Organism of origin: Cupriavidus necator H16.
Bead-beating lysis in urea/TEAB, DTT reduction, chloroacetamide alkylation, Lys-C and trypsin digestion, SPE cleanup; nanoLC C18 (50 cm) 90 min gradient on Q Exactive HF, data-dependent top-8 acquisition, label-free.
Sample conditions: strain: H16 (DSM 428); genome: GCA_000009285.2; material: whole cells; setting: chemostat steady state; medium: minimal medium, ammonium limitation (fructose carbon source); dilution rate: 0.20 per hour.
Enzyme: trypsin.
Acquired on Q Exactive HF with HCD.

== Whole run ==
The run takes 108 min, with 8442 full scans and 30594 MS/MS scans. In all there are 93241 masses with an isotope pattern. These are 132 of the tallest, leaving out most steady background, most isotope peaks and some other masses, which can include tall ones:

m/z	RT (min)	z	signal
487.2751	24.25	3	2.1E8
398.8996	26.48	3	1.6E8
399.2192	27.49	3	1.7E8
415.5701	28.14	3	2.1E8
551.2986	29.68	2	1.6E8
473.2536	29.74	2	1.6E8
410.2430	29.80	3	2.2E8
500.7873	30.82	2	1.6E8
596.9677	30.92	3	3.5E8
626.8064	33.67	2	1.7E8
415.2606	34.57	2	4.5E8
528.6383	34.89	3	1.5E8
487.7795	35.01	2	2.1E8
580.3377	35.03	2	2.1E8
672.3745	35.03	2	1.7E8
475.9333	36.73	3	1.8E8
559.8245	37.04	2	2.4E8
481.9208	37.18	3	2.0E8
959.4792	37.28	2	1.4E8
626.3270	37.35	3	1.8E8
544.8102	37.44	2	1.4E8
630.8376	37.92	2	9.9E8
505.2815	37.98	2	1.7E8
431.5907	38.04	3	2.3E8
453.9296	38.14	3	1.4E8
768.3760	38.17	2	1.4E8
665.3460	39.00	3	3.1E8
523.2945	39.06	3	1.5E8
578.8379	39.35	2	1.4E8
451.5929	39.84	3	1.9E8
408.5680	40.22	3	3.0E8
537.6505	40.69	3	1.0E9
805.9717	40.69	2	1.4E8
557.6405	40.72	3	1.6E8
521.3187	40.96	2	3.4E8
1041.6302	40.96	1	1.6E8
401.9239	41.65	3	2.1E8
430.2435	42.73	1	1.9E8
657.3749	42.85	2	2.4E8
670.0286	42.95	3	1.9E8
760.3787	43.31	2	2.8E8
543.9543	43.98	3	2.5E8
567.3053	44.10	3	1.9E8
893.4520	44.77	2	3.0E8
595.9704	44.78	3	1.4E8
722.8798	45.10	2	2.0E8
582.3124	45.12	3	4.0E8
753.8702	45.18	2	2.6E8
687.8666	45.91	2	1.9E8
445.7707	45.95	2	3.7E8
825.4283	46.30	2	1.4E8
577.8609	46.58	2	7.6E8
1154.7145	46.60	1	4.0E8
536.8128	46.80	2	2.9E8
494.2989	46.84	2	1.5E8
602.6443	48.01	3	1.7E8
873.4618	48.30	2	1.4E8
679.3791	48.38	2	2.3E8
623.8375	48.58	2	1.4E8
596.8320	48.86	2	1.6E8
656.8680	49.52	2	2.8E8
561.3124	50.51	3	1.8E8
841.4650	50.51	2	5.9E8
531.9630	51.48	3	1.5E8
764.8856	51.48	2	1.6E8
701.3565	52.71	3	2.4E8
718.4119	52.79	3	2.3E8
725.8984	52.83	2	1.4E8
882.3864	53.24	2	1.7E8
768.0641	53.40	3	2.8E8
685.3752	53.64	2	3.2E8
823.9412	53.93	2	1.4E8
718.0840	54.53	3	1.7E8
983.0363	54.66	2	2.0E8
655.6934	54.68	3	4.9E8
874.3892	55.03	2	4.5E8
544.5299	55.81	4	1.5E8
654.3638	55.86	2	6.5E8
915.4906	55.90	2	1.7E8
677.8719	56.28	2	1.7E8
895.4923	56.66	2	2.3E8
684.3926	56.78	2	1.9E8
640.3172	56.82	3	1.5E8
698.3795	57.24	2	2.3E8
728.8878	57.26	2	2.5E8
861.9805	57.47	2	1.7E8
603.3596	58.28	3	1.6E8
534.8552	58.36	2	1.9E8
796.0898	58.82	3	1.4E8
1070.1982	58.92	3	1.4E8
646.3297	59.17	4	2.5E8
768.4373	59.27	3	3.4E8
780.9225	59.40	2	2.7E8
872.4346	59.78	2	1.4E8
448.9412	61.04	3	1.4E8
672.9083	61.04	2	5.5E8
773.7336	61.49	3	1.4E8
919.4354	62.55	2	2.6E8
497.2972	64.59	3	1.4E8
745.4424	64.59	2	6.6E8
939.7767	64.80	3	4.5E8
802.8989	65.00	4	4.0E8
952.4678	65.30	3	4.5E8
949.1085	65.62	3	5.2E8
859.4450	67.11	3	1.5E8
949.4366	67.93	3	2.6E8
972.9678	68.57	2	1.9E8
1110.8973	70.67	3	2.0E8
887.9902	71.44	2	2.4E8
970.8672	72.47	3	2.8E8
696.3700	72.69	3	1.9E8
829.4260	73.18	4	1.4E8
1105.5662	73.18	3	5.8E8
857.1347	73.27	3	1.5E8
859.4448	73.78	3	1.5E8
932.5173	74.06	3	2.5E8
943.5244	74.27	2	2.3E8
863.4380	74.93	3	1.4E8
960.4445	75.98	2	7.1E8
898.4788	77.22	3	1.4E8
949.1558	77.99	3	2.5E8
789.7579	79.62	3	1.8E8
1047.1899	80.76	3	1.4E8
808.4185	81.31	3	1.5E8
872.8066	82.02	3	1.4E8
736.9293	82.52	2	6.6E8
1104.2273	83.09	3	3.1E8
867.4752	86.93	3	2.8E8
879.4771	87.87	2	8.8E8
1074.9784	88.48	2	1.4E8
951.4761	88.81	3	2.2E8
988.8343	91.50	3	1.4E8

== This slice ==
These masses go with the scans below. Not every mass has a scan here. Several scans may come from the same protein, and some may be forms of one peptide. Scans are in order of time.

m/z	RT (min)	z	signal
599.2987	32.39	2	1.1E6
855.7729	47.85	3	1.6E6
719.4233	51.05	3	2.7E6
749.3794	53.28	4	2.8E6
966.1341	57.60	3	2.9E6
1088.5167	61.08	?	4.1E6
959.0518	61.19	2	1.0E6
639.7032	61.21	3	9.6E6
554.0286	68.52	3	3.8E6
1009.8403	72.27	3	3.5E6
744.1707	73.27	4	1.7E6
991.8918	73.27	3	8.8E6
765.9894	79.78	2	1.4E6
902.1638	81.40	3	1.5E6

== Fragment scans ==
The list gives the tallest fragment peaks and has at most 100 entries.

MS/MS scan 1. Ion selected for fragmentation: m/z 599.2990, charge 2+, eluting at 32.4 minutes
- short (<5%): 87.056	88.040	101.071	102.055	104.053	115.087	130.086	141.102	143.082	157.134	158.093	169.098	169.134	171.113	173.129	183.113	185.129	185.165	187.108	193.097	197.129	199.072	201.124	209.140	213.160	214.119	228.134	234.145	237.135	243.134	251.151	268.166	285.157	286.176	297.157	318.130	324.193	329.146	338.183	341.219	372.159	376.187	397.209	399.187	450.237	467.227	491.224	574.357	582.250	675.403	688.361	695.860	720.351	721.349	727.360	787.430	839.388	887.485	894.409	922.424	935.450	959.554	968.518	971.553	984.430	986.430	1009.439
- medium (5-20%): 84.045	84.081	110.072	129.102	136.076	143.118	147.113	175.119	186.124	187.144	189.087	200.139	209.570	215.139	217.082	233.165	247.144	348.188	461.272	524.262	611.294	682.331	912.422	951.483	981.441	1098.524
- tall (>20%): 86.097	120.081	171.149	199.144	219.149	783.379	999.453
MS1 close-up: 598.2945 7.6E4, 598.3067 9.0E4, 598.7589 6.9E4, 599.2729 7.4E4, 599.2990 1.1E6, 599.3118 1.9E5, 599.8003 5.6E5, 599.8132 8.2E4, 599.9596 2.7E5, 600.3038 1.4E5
Match: VVSETASWYR
How sure: 0.99
Runners-up: none close
Protein: CDP-glucose 4,6-dehydratase (rfbG, Q0K7P9)
Identified fragments: 84.045 (immonium E-H2O) | 102.055 (immonium E) | 136.076 (immonium Y) | 158.093 (y1-NH3) | 169.098 (internal VS-H2O) | 171.149 (a2) | 175.119 (y1) | 187.108 (internal VS) | 189.087 (internal SE-CO) | 199.072 (internal SE-H2O) | 199.144 (b2) | 217.082 (internal SE) | 268.166 (b3-H2O) | 286.176 (b3) | 318.130 (internal SET) | 338.183 (y2) | 397.209 (b4-H2O) | 491.224 (y8-H2O++) | 524.262 (y3) | 611.294 (y4) | 682.331 (y5) | 783.379 (y6) | 894.409 (y7-H2O) | 912.422 (y7) | 981.441 (y8-H2O) | 999.453 (y8) | 1098.524 (y9)

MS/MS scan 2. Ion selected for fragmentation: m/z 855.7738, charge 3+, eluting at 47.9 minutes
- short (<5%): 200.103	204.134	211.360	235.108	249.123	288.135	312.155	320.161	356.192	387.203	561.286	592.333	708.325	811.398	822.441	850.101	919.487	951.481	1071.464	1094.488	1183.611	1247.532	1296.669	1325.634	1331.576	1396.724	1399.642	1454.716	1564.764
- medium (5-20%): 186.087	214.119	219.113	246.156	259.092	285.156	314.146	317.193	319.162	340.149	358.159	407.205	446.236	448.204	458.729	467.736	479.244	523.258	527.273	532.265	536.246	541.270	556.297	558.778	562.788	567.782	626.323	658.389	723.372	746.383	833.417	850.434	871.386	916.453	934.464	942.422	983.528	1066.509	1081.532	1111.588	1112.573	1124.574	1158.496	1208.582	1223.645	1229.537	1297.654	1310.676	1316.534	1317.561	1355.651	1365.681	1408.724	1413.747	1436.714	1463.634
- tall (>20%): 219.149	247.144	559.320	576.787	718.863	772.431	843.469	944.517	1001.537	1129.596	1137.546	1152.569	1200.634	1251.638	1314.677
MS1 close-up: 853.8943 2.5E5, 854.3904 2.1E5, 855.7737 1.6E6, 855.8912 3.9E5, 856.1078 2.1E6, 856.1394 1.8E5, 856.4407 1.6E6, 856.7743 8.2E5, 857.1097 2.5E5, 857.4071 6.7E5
Match: SYREPLSTFAVNAQGTANVLEAAR
How sure: 0.99
Runners-up: none close
Protein: CDP-glucose 4,6-dehydratase (rfbG, Q0K7P9)
Identified fragments: 186.087 (internal NA) | 200.103 (internal AQ) | 214.119 (internal VN) | 219.113 (internal FA) | 246.156 (y2) | 249.123 (internal TF) | 285.156 (internal AVN) | 314.146 (internal NAQ) | 317.193 (y3) | 320.161 (internal TFA) | 356.192 (internal AVNA) | 407.205 (b3) | 446.236 (y4) | 458.729 (b8-H2O++) | 467.736 (b8++) | 532.265 (b9-H2O++) | 536.246 (b4) | 541.270 (b9++) | 556.297 (y11-H2O++) | 559.320 (y5) | 567.782 (b10-H2O++) | 576.787 (b10++) | 626.323 (b11++) | 658.389 (y6) | 718.863 (b13++) | 746.383 (b6) | 772.431 (y7) | 811.398 (b15++) | 833.417 (b7) | 843.469 (y8) | 850.101 (precursor-NH3+++) | 850.434 (precursor-NH3+++ iso1) | 916.453 (b8-H2O) | 934.464 (b8) | 944.517 (y9) | 983.528 (y10-H2O) | 1001.537 (y10) | 1081.532 (b9) | 1111.588 (y11-H2O) | 1112.573 (y11-NH3) | 1124.574 (a10) | 1129.596 (y11) | 1152.569 (b10) | 1183.611 (y12-NH3) | 1200.634 (y12) | 1223.645 (a11) | 1251.638 (b11) | 1296.669 (y13-H2O) | 1297.654 (y13-NH3) | 1314.677 (y13) | 1365.681 (b12) | 1396.724 (y14-NH3) | 1408.724 (a13) | 1413.747 (y14) | 1436.714 (b13) | 1564.764 (b14)
Further peaks fit a co-eluting peptide: FVFSASEAYM[Oxidation]IEDGK/2 at m/z 855.39, with 204.134 (y2) | 247.144 (b2) | 319.162 (y3) | 448.204 (y4) | 561.286 (y5) | 708.325 (y6) | 871.386 (y7) | 942.422 (y8) | 1071.464 (y9) | 1158.496 (y10) | 1229.537 (y11) | 1463.634 (y13)

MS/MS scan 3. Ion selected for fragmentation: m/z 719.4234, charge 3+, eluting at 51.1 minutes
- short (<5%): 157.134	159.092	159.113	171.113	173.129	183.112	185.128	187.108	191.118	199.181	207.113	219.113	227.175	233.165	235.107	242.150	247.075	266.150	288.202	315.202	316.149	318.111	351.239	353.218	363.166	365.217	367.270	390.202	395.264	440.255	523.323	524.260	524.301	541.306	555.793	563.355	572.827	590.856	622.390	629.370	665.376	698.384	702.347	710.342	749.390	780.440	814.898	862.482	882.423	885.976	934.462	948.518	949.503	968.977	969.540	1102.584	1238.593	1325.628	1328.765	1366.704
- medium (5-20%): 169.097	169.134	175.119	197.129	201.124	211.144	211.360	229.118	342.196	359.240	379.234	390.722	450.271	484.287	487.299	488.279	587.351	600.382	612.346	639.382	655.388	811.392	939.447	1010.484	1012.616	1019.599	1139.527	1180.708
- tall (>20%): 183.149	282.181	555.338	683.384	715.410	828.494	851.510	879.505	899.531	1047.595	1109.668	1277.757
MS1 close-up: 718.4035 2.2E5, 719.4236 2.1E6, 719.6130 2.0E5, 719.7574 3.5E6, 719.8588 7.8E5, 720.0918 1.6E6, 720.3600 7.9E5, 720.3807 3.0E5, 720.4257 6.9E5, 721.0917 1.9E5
Match: RVLDGAAPVPAPIAIQVEAIR
How sure: 0.65
Runners-up: RVLDGAAPVPAPLAIQVEAIR - 0.35
These differ only by I and L, which have the same mass.
Protein: Anthranilate phosphoribosyltransferase (trpD2, Q0KER4)
Identified fragments, taking the likeliest candidate: 157.134 (internal IA-CO) | 169.097 (internal AP) | 169.134 (internal PV-CO) | 175.119 (y1) | 183.149 (internal PI-CO) | 185.128 (internal IA) | 197.129 (internal PV) | 201.124 (internal LD-CO) | 211.144 (internal PI) | 229.118 (internal LD) | 242.150 (internal IQ) | 266.150 (internal PAP) | 282.181 (internal API) | 288.202 (y2) | 342.196 (b7++) | 353.218 (internal APIA) | 359.240 (y3) | 365.217 (internal APVP) | 379.234 (internal PAPI) | 390.722 (b8++) | 395.264 (internal PIAI) | 440.255 (b9++) | 450.271 (y8++) | 484.287 (b4) | 488.279 (y4) | 523.323 (internal PIAIQ) | 524.301 (b11++) | 541.306 (b5) | 555.338 (y10++) | 563.355 (internal PAPIAI) | 572.827 (b12++) | 587.351 (y5) | 590.856 (y11++) | 612.346 (b6) | 622.390 (internal PIAIQV) | 629.370 (b13++) | 639.382 (y12++) | 655.388 (a7) | 665.376 (b7-H2O) | 683.384 (b7) | 698.384 (y6-NH3) | 715.410 (y6) | 780.440 (b8) | 828.494 (y7) | 851.510 (a9) | 862.482 (b9-NH3) | 879.505 (b9) | 899.531 (y8) | 1012.616 (y9) | 1019.599 (a11) | 1047.595 (b11) | 1109.668 (y10) | 1180.708 (y11) | 1277.757 (y12) | 1328.765 (b14)

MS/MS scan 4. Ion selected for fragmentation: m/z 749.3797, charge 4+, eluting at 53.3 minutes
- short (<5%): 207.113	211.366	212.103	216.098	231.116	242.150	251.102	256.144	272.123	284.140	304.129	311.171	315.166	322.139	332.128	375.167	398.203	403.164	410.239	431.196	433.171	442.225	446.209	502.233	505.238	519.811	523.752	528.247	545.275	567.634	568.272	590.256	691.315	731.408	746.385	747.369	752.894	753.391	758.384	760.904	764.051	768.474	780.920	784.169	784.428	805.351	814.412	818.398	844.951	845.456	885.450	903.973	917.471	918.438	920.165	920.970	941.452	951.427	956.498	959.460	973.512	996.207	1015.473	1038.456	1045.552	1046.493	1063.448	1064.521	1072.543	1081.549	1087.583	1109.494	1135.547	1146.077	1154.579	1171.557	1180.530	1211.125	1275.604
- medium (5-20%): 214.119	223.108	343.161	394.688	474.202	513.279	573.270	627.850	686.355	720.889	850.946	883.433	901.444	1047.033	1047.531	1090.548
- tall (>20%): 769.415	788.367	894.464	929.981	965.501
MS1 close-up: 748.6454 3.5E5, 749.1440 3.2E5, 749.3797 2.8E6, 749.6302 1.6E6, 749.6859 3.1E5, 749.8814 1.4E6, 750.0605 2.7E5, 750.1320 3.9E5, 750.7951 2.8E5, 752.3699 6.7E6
Match: AAAEMVIQSYAASYPWSENRGPAIAIAR via the M+1 peak
How sure: 0.99
Runners-up: none close
Protein: CDP-glucose 4,6-dehydratase (rfbG, Q0K7P9)
Identified fragments: 214.119 (b3) | 216.098 (internal QS) | 223.108 (internal SY-CO) | 231.116 (internal MV) | 242.150 (internal IQ) | 251.102 (internal SY) | 256.144 (internal PW-CO) | 272.123 (internal AAE) | 284.140 (internal PW) | 304.129 (internal SYA-H2O) | 315.166 (a4) | 322.139 (internal SYA) | 332.128 (internal AEM) | 343.161 (b4) | 403.164 (internal WSE) | 431.196 (internal AEMV) | 446.209 (a5) | 474.202 (b5) | 513.279 (y14+++) | 519.811 (y10++) | 545.275 (a6) | 567.634 (y15+++) | 573.270 (b6) | 627.850 (y12++) | 686.355 (b7) | 720.889 (y13++) | 760.904 (y14-NH3++) | 768.474 (y8) | 769.415 (y14++) | 814.412 (b8) | 850.946 (y15++) | 883.433 (b9-H2O) | 885.450 (y16-H2O++) | 894.464 (y16++) | 901.444 (b9) | 920.970 (y17-H2O++) | 929.981 (y17++) | 956.498 (y18-H2O++) | 965.501 (y18++) | 1046.493 (b10-H2O) | 1047.033 (y19++) | 1047.531 (y19++ iso1) | 1081.549 (y20-H2O++) | 1090.548 (y20++) | 1135.547 (b11) | 1154.579 (y21++) | 1211.125 (y22++) | 1275.604 (b13-H2O)

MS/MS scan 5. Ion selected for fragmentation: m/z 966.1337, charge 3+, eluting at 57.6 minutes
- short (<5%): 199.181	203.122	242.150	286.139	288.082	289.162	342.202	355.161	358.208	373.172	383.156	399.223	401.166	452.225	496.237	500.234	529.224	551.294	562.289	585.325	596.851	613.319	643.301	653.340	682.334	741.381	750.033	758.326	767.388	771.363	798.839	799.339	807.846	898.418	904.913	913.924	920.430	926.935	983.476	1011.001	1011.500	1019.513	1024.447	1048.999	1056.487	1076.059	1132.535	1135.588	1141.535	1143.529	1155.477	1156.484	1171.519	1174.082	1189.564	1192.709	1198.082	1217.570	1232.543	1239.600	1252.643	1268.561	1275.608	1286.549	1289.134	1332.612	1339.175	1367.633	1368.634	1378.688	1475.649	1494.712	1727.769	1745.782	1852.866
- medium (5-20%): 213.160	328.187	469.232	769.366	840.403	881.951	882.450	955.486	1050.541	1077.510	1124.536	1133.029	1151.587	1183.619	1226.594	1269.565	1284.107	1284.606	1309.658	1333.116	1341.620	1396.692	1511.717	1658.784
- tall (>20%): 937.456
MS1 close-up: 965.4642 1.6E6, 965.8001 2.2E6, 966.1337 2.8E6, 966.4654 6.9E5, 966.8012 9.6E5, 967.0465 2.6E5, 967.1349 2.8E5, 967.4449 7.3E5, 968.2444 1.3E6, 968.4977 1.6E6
Match: none found

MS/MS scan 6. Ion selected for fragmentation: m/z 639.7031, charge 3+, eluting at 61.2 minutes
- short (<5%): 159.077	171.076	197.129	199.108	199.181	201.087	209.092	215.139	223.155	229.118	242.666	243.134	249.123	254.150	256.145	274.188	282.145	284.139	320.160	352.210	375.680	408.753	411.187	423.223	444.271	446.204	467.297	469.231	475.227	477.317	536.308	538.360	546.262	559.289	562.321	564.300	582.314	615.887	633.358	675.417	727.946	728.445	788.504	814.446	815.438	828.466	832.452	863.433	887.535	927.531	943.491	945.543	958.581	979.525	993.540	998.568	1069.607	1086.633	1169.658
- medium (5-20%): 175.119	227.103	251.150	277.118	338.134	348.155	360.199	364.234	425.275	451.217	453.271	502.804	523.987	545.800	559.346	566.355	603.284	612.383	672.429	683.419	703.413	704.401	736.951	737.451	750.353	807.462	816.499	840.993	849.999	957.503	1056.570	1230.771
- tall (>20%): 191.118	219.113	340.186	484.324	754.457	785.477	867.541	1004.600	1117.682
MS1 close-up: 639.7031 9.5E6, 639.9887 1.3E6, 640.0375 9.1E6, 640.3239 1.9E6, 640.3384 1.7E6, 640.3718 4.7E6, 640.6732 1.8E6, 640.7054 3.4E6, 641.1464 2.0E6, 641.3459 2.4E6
Match: AFEPELILHLAAQPLVR
How sure: 0.99
Runners-up: none close
Protein: CDP-glucose 4,6-dehydratase (rfbG, Q0K7P9)
Identified fragments: 175.119 (y1) | 191.118 (a2) | 199.108 (internal EP-CO) | 209.092 (internal EP-H2O) | 215.139 (internal EL-CO) | 219.113 (b2) | 223.155 (internal LH-CO) | 227.103 (internal EP) | 242.666 (y4++) | 243.134 (internal EL) | 249.123 (internal FE-CO) | 251.150 (internal LH) | 274.188 (y2) | 277.118 (internal FE) | 320.160 (a3) | 340.186 (internal PEL) | 348.155 (b3) | 364.234 (internal ILH) | 453.271 (internal PELI) | 467.297 (y4-NH3) | 469.231 (internal EPEL) | 477.317 (internal LILH) | 484.324 (y4) | 502.804 (y9++) | 523.987 (y14+++) | 559.346 (y10++) | 566.355 (internal PELIL) | 612.383 (y5) | 615.887 (y11++) | 672.429 (y12++) | 683.419 (y6) | 703.413 (internal PELILH) | 727.946 (y13-H2O++) | 728.445 (y13-NH3++) | 736.951 (y13++) | 737.451 (y13++ iso1) | 754.457 (y7) | 785.477 (y14++) | 840.993 (y15-H2O++) | 849.999 (y15++) | 867.541 (y8) | 1004.600 (y9) | 1117.682 (y10) | 1230.771 (y11)
Further peaks fit a co-eluting peptide: LPGYQLGVEVIFGADGQR/3 at m/z 640.34, with 360.199 (y3) | 475.227 (y4) | 546.262 (y5) | 559.289 (b5) | 603.284 (y6) | 750.353 (y7) | 828.466 (b8) | 863.433 (y8) | 957.503 (b9) | 1056.570 (b10) | 1169.658 (b11)

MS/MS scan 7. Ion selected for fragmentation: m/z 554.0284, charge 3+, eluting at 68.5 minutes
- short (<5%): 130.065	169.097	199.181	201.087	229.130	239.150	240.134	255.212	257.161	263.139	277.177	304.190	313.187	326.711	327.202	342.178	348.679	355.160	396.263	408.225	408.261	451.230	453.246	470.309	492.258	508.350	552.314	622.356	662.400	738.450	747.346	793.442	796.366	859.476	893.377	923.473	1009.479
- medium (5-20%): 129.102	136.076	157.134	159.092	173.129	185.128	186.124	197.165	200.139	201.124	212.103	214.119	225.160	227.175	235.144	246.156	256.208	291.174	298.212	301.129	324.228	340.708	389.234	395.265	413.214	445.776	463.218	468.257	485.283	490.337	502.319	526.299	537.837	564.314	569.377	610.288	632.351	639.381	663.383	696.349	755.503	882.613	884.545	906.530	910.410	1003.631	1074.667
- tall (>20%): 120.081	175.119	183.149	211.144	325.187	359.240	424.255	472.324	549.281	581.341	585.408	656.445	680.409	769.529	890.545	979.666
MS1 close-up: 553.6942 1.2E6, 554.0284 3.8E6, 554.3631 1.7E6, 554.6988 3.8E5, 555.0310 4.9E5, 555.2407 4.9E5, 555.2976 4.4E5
Match: KQPNLVPLLALLLAR via the M+1 peak
How sure: 0.99
Runners-up: none close
Protein: Anthranilate phosphoribosyltransferase (trpD2, Q0KER4)
Identified fragments: 120.081 (b2-H2O++) | 157.134 (internal LA-CO) | 169.097 (b3-NH3++) | 175.119 (y1) | 183.149 (internal PL-CO) | 185.128 (internal LA) | 199.181 (internal LL-CO) | 211.144 (internal PL) | 212.103 (internal PN) | 227.175 (internal LL) | 229.130 (y2-NH3) | 239.150 (b2-H2O) | 240.134 (b2-NH3) | 246.156 (y2) | 257.161 (b2) | 291.174 (b5++) | 298.212 (internal LLA) | 324.228 (internal PLL) | 325.187 (internal PNL) | 327.202 (internal NLV) | 340.708 (b6++) | 359.240 (y3) | 389.234 (b7++) | 395.265 (internal PLLA) | 424.255 (internal PNLV) | 445.776 (b8++) | 451.230 (b4-NH3) | 453.246 (internal QPNL) | 468.257 (b4) | 472.324 (y4) | 490.337 (y9++) | 502.319 (b9++) | 508.350 (internal PLLAL) | 537.837 (b10++) | 564.314 (b5-NH3) | 581.341 (b5) | 585.408 (y5) | 656.445 (y6) | 662.400 (b6-H2O) | 663.383 (b6-NH3) | 680.409 (b6) | 769.529 (y7) | 882.613 (y8) | 890.545 (b8) | 979.666 (y9) | 1003.631 (b9) | 1074.667 (b10)

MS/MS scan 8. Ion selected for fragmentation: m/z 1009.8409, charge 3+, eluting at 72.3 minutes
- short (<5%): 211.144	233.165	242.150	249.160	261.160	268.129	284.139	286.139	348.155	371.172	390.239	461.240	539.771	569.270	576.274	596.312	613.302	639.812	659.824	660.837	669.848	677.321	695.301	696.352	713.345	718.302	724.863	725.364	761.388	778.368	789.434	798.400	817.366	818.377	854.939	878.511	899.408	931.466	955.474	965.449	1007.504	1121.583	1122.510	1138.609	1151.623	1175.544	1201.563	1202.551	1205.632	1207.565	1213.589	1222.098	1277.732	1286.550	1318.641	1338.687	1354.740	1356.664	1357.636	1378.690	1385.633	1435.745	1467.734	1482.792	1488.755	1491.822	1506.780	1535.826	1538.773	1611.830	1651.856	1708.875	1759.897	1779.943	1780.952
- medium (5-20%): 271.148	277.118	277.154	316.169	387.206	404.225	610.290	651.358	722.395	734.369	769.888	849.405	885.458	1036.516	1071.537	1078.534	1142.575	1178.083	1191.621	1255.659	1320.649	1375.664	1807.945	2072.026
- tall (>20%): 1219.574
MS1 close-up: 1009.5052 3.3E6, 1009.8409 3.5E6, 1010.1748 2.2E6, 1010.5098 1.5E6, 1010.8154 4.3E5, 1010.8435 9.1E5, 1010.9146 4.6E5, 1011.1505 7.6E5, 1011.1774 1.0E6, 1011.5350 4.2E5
Match: LFN[Deamidated]GRVTSMALFEALGVPLC[Carbamidomethyl]ATTGDASAR via the M+1 peak
How sure: 0.90
Runners-up: none close
Protein: Anthranilate phosphoribosyltransferase (trpD2, Q0KER4)
Identified fragments: 211.144 (internal PL) | 233.165 (a2) | 242.150 (internal ALG) | 261.160 (b2) | 277.118 (internal FE) | 316.169 (internal MAL) | 348.155 (internal FEA) | 371.172 (internal PLC[Carbamidomethyl]) | 404.225 (y4) | 461.240 (internal ALFE) | 539.771 (b10++) | 576.274 (y6) | 596.312 (b11++) | 610.290 (y12++) | 659.824 (y13++) | 660.837 (b12-H2O++) | 669.848 (b12++) | 677.321 (y7) | 725.364 (b13-H2O++) | 734.369 (b13++) | 769.888 (b14++) | 778.368 (y8) | 849.405 (y9) | 854.939 (b16++) | 1007.504 (b9) | 1078.534 (b10) | 1191.621 (b11) | 1201.563 (y12-H2O) | 1202.551 (y12-NH3) | 1219.574 (y12) | 1318.641 (y13) | 1338.687 (b12) | 1375.664 (y14) | 1467.734 (b13) | 1488.755 (y15) | 1538.773 (b14) | 1651.856 (b15) | 1708.875 (b16) | 1779.943 (a17) | 1780.952 (a17 iso1) | 1807.945 (b17)

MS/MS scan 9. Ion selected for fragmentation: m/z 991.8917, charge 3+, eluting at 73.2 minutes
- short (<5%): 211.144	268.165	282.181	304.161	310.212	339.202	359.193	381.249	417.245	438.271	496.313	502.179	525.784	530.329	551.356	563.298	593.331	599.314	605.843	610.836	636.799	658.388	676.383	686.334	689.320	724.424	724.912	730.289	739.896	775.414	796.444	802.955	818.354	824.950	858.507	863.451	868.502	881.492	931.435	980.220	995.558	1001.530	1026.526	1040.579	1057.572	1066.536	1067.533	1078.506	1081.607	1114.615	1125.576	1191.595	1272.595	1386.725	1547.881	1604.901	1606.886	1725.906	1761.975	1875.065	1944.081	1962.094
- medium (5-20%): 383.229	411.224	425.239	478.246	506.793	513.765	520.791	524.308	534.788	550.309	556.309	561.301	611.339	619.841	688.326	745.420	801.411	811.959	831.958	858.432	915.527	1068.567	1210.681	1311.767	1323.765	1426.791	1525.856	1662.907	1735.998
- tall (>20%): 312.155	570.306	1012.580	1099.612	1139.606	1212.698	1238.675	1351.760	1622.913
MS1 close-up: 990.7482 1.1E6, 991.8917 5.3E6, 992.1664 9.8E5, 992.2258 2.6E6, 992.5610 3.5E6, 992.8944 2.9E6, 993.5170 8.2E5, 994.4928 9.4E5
Match: LRESSDLGPLAVLPVDVLSPGLSQLLER
How sure: 0.99
Runners-up: none close
Protein: Anthranilate phosphoribosyltransferase (trpD2, Q0KER4)
Identified fragments: 211.144 (internal PL) | 268.165 (internal LGP) | 282.181 (internal PLA) | 304.161 (y2) | 310.212 (internal VLP) | 312.155 (internal PVD) | 339.202 (internal GPLA) | 381.249 (internal LGPL) | 411.224 (internal PVDV) | 417.245 (y3) | 425.239 (internal LPVD) | 478.246 (b9++) | 506.793 (y9++) | 524.308 (internal PVDVL) | 525.784 (b10-H2O++) | 530.329 (y4) | 534.788 (b10++) | 550.309 (y10++) | 561.301 (b11-H2O++) | 570.306 (b11++) | 610.836 (b12-H2O++) | 611.339 (internal PVDVLS) | 619.841 (b12++) | 658.388 (y5) | 676.383 (b13++) | 688.326 (b6) | 724.912 (b14++) | 745.420 (y6) | 801.411 (b7) | 802.955 (y15-H2O++) | 811.959 (y15++) | 831.958 (b16++) | 858.432 (b8) | 858.507 (y7) | 868.502 (y16++) | 881.492 (b17++) | 915.527 (y8) | 995.558 (y9-NH3) | 1012.580 (y9) | 1040.579 (a10) | 1068.567 (b10) | 1081.607 (y10-H2O) | 1099.612 (y10) | 1139.606 (b11) | 1210.681 (a12) | 1212.698 (y11) | 1238.675 (b12) | 1311.767 (y12) | 1323.765 (a13) | 1351.760 (b13) | 1426.791 (y13) | 1525.856 (y14) | 1547.881 (b15) | 1604.901 (y15-H2O) | 1622.913 (y15) | 1662.907 (b16) | 1735.998 (y16) | 1761.975 (b17) | 1875.065 (b18) | 1944.081 (b19-H2O) | 1962.094 (b19)

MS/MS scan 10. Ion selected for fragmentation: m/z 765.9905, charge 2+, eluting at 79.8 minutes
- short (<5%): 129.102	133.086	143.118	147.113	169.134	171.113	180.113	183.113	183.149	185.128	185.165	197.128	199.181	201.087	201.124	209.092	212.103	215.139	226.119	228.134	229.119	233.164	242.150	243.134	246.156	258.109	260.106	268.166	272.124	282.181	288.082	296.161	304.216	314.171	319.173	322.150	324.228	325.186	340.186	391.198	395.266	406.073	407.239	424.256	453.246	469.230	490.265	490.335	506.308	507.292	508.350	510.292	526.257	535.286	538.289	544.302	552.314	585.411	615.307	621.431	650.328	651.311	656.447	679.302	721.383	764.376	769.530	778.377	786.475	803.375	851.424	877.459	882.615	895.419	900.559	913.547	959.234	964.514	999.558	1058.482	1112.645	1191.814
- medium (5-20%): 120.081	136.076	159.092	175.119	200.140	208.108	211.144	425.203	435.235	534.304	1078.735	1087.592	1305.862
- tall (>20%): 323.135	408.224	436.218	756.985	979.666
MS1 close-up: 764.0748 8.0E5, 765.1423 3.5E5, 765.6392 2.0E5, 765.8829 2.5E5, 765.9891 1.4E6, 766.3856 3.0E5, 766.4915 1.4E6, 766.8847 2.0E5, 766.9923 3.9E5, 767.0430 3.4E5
Match: QPNLVPLLALLLAR
How sure: 0.99
Runners-up: none close
Protein: Anthranilate phosphoribosyltransferase (trpD2, Q0KER4)
Identified fragments: 169.134 (internal VP-CO) | 175.119 (y1) | 183.149 (internal PL-CO) | 185.128 (internal LA) | 197.128 (internal VP) | 200.140 (internal NL-CO) | 208.108 (b2-H2O) | 209.092 (b2-NH3) | 211.144 (internal PL) | 212.103 (internal PN) | 226.119 (b2) | 228.134 (internal NL) | 246.156 (y2) | 322.150 (b3-H2O) | 323.135 (b3-NH3) | 324.228 (internal PLL) | 325.186 (internal PNL) | 395.266 (internal PLLA) | 424.256 (internal PNLV) | 435.235 (b4-H2O) | 436.218 (b4-NH3) | 453.246 (b4) | 490.335 (y9++) | 508.350 (internal PLLAL) | 534.304 (b5-H2O) | 535.286 (b5-NH3) | 552.314 (b5) | 585.411 (y5) | 621.431 (internal PLLALL) | 656.447 (y6) | 756.985 (precursor-H2O++) | 769.530 (y7) | 882.615 (y8) | 979.666 (y9) | 1078.735 (y10) | 1191.814 (y11) | 1305.862 (y12)

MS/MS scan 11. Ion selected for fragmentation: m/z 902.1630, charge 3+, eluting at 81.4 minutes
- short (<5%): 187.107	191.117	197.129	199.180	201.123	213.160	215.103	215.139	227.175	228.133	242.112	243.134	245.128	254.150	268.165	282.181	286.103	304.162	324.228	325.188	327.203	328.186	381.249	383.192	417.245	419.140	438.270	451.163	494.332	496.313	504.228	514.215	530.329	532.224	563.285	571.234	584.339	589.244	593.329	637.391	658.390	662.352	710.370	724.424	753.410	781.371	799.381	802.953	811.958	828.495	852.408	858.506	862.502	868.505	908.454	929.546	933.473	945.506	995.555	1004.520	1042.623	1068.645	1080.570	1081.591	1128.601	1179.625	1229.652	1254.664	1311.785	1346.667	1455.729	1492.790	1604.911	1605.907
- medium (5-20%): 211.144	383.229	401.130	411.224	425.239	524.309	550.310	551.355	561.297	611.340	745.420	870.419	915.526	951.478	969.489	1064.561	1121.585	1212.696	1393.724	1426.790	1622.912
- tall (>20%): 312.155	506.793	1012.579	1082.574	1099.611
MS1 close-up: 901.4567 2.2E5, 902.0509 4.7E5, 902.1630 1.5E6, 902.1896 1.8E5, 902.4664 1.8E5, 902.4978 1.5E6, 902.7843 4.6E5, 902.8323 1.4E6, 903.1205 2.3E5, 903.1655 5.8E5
Relative to scan 9, this peptide measures about 269.19 Da lighter. Recurring here: that scan's y9++, y10, y10++, y11, y13, y15, y15++ and y16++. Moved by the same mass: that scan's b6 to 419.140 (b4 here), b7 to 532.224 (b5 here), b8 to 589.244 (b6 here), b10 to 799.381 (b8 here), b11 to 870.419 (b9 here).
Match: ESSDLGPLAVLPVDVLSPGLSQLLER
How sure: 0.99
Runners-up: none close
Protein: Anthranilate phosphoribosyltransferase (trpD2, Q0KER4)
Identified fragments: 187.107 (internal VD-CO) | 197.129 (internal PV) | 199.180 (internal LL-CO) | 201.123 (internal LS) | 211.144 (internal PL) | 213.160 (internal VL) | 215.103 (internal VD) | 215.139 (internal LE-CO) | 227.175 (internal LL) | 242.112 (internal SPG) | 243.134 (internal LE) | 268.165 (internal LGP) | 282.181 (internal PLA) | 286.103 (b3-H2O) | 304.162 (y2) | 312.155 (internal PVD) | 328.186 (internal DVL) | 381.249 (internal LGPL) | 383.192 (internal DLGP) | 401.130 (b4-H2O) | 411.224 (internal PVDV) | 417.245 (y3) | 419.140 (b4) | 425.239 (internal LPVD) | 494.332 (internal PLAVL) | 504.228 (a5) | 506.793 (y9++) | 514.215 (b5-H2O) | 524.309 (internal PVDVL) | 530.329 (y4) | 532.224 (b5) | 550.310 (y10++) | 571.234 (b6-H2O) | 589.244 (b6) | 611.340 (internal PVDVLS) | 658.390 (y5) | 745.420 (y6) | 781.371 (b8-H2O) | 799.381 (b8) | 802.953 (y15-H2O++) | 811.958 (y15++) | 852.408 (b9-H2O) | 858.506 (y7) | 868.505 (y16++) | 870.419 (b9) | 915.526 (y8) | 951.478 (b10-H2O) | 969.489 (b10) | 995.555 (y9-NH3) | 1012.579 (y9) | 1064.561 (b11-H2O) | 1081.591 (y10-H2O) | 1082.574 (b11) | 1099.611 (y10) | 1179.625 (b12) | 1212.696 (y11) | 1393.724 (b14) | 1426.790 (y13) | 1492.790 (b15) | 1604.911 (y15-H2O) | 1605.907 (y15-H2O iso1) | 1622.912 (y15)
Further peaks fit a co-eluting peptide: FNAPVQIYAPFTYDAVM[Oxidation]VVVDAMK/3 at m/z 902.45, with 563.285 (y5) | 662.352 (y6) | 908.454 (y8) | 1004.520 (b9)

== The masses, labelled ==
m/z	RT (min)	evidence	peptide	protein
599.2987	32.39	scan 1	VVSETASWYR	rfbG
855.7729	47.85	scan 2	SYREPLSTFAVNAQGTANVLEAAR	rfbG
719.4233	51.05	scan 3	RVLDGAAPVPAPIAIQVEAIR (I or L uncertain)	trpD2
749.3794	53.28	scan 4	AAAEMVIQSYAASYPWSENRGPAIAIAR via the M+1 peak	rfbG
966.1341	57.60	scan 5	unlabelled	-
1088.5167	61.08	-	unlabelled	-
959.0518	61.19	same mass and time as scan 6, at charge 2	AFEPELILHLAAQPLVR	rfbG
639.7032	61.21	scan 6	AFEPELILHLAAQPLVR	rfbG
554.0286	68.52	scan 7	KQPNLVPLLALLLAR via the M+1 peak	trpD2
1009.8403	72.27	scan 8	LFN[Deamidated]GRVTSMALFEALGVPLC[Carbamidomethyl]ATTGDASAR via the M+1 peak	trpD2
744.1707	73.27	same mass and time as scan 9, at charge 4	LRESSDLGPLAVLPVDVLSPGLSQLLER	trpD2
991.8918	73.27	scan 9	LRESSDLGPLAVLPVDVLSPGLSQLLER	trpD2
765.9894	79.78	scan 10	QPNLVPLLALLLAR	trpD2
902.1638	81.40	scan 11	ESSDLGPLAVLPVDVLSPGLSQLLER	trpD2

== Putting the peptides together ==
- Scans 1, 2, 4 and 6: 4 peptides of CDP-glucose 4,6-dehydratase (rfbG, Q0K7P9). These scans cover residues 82-98, 100-123, 166-193 and 325-334 of its 360 residues.
- Scans 3, 7, 8, 9, 10 and 11: 6 peptides of Anthranilate phosphoribosyltransferase (trpD2, Q0KER4). These scans cover residues 119-133, 145-201 and 315-335 of its 350 residues.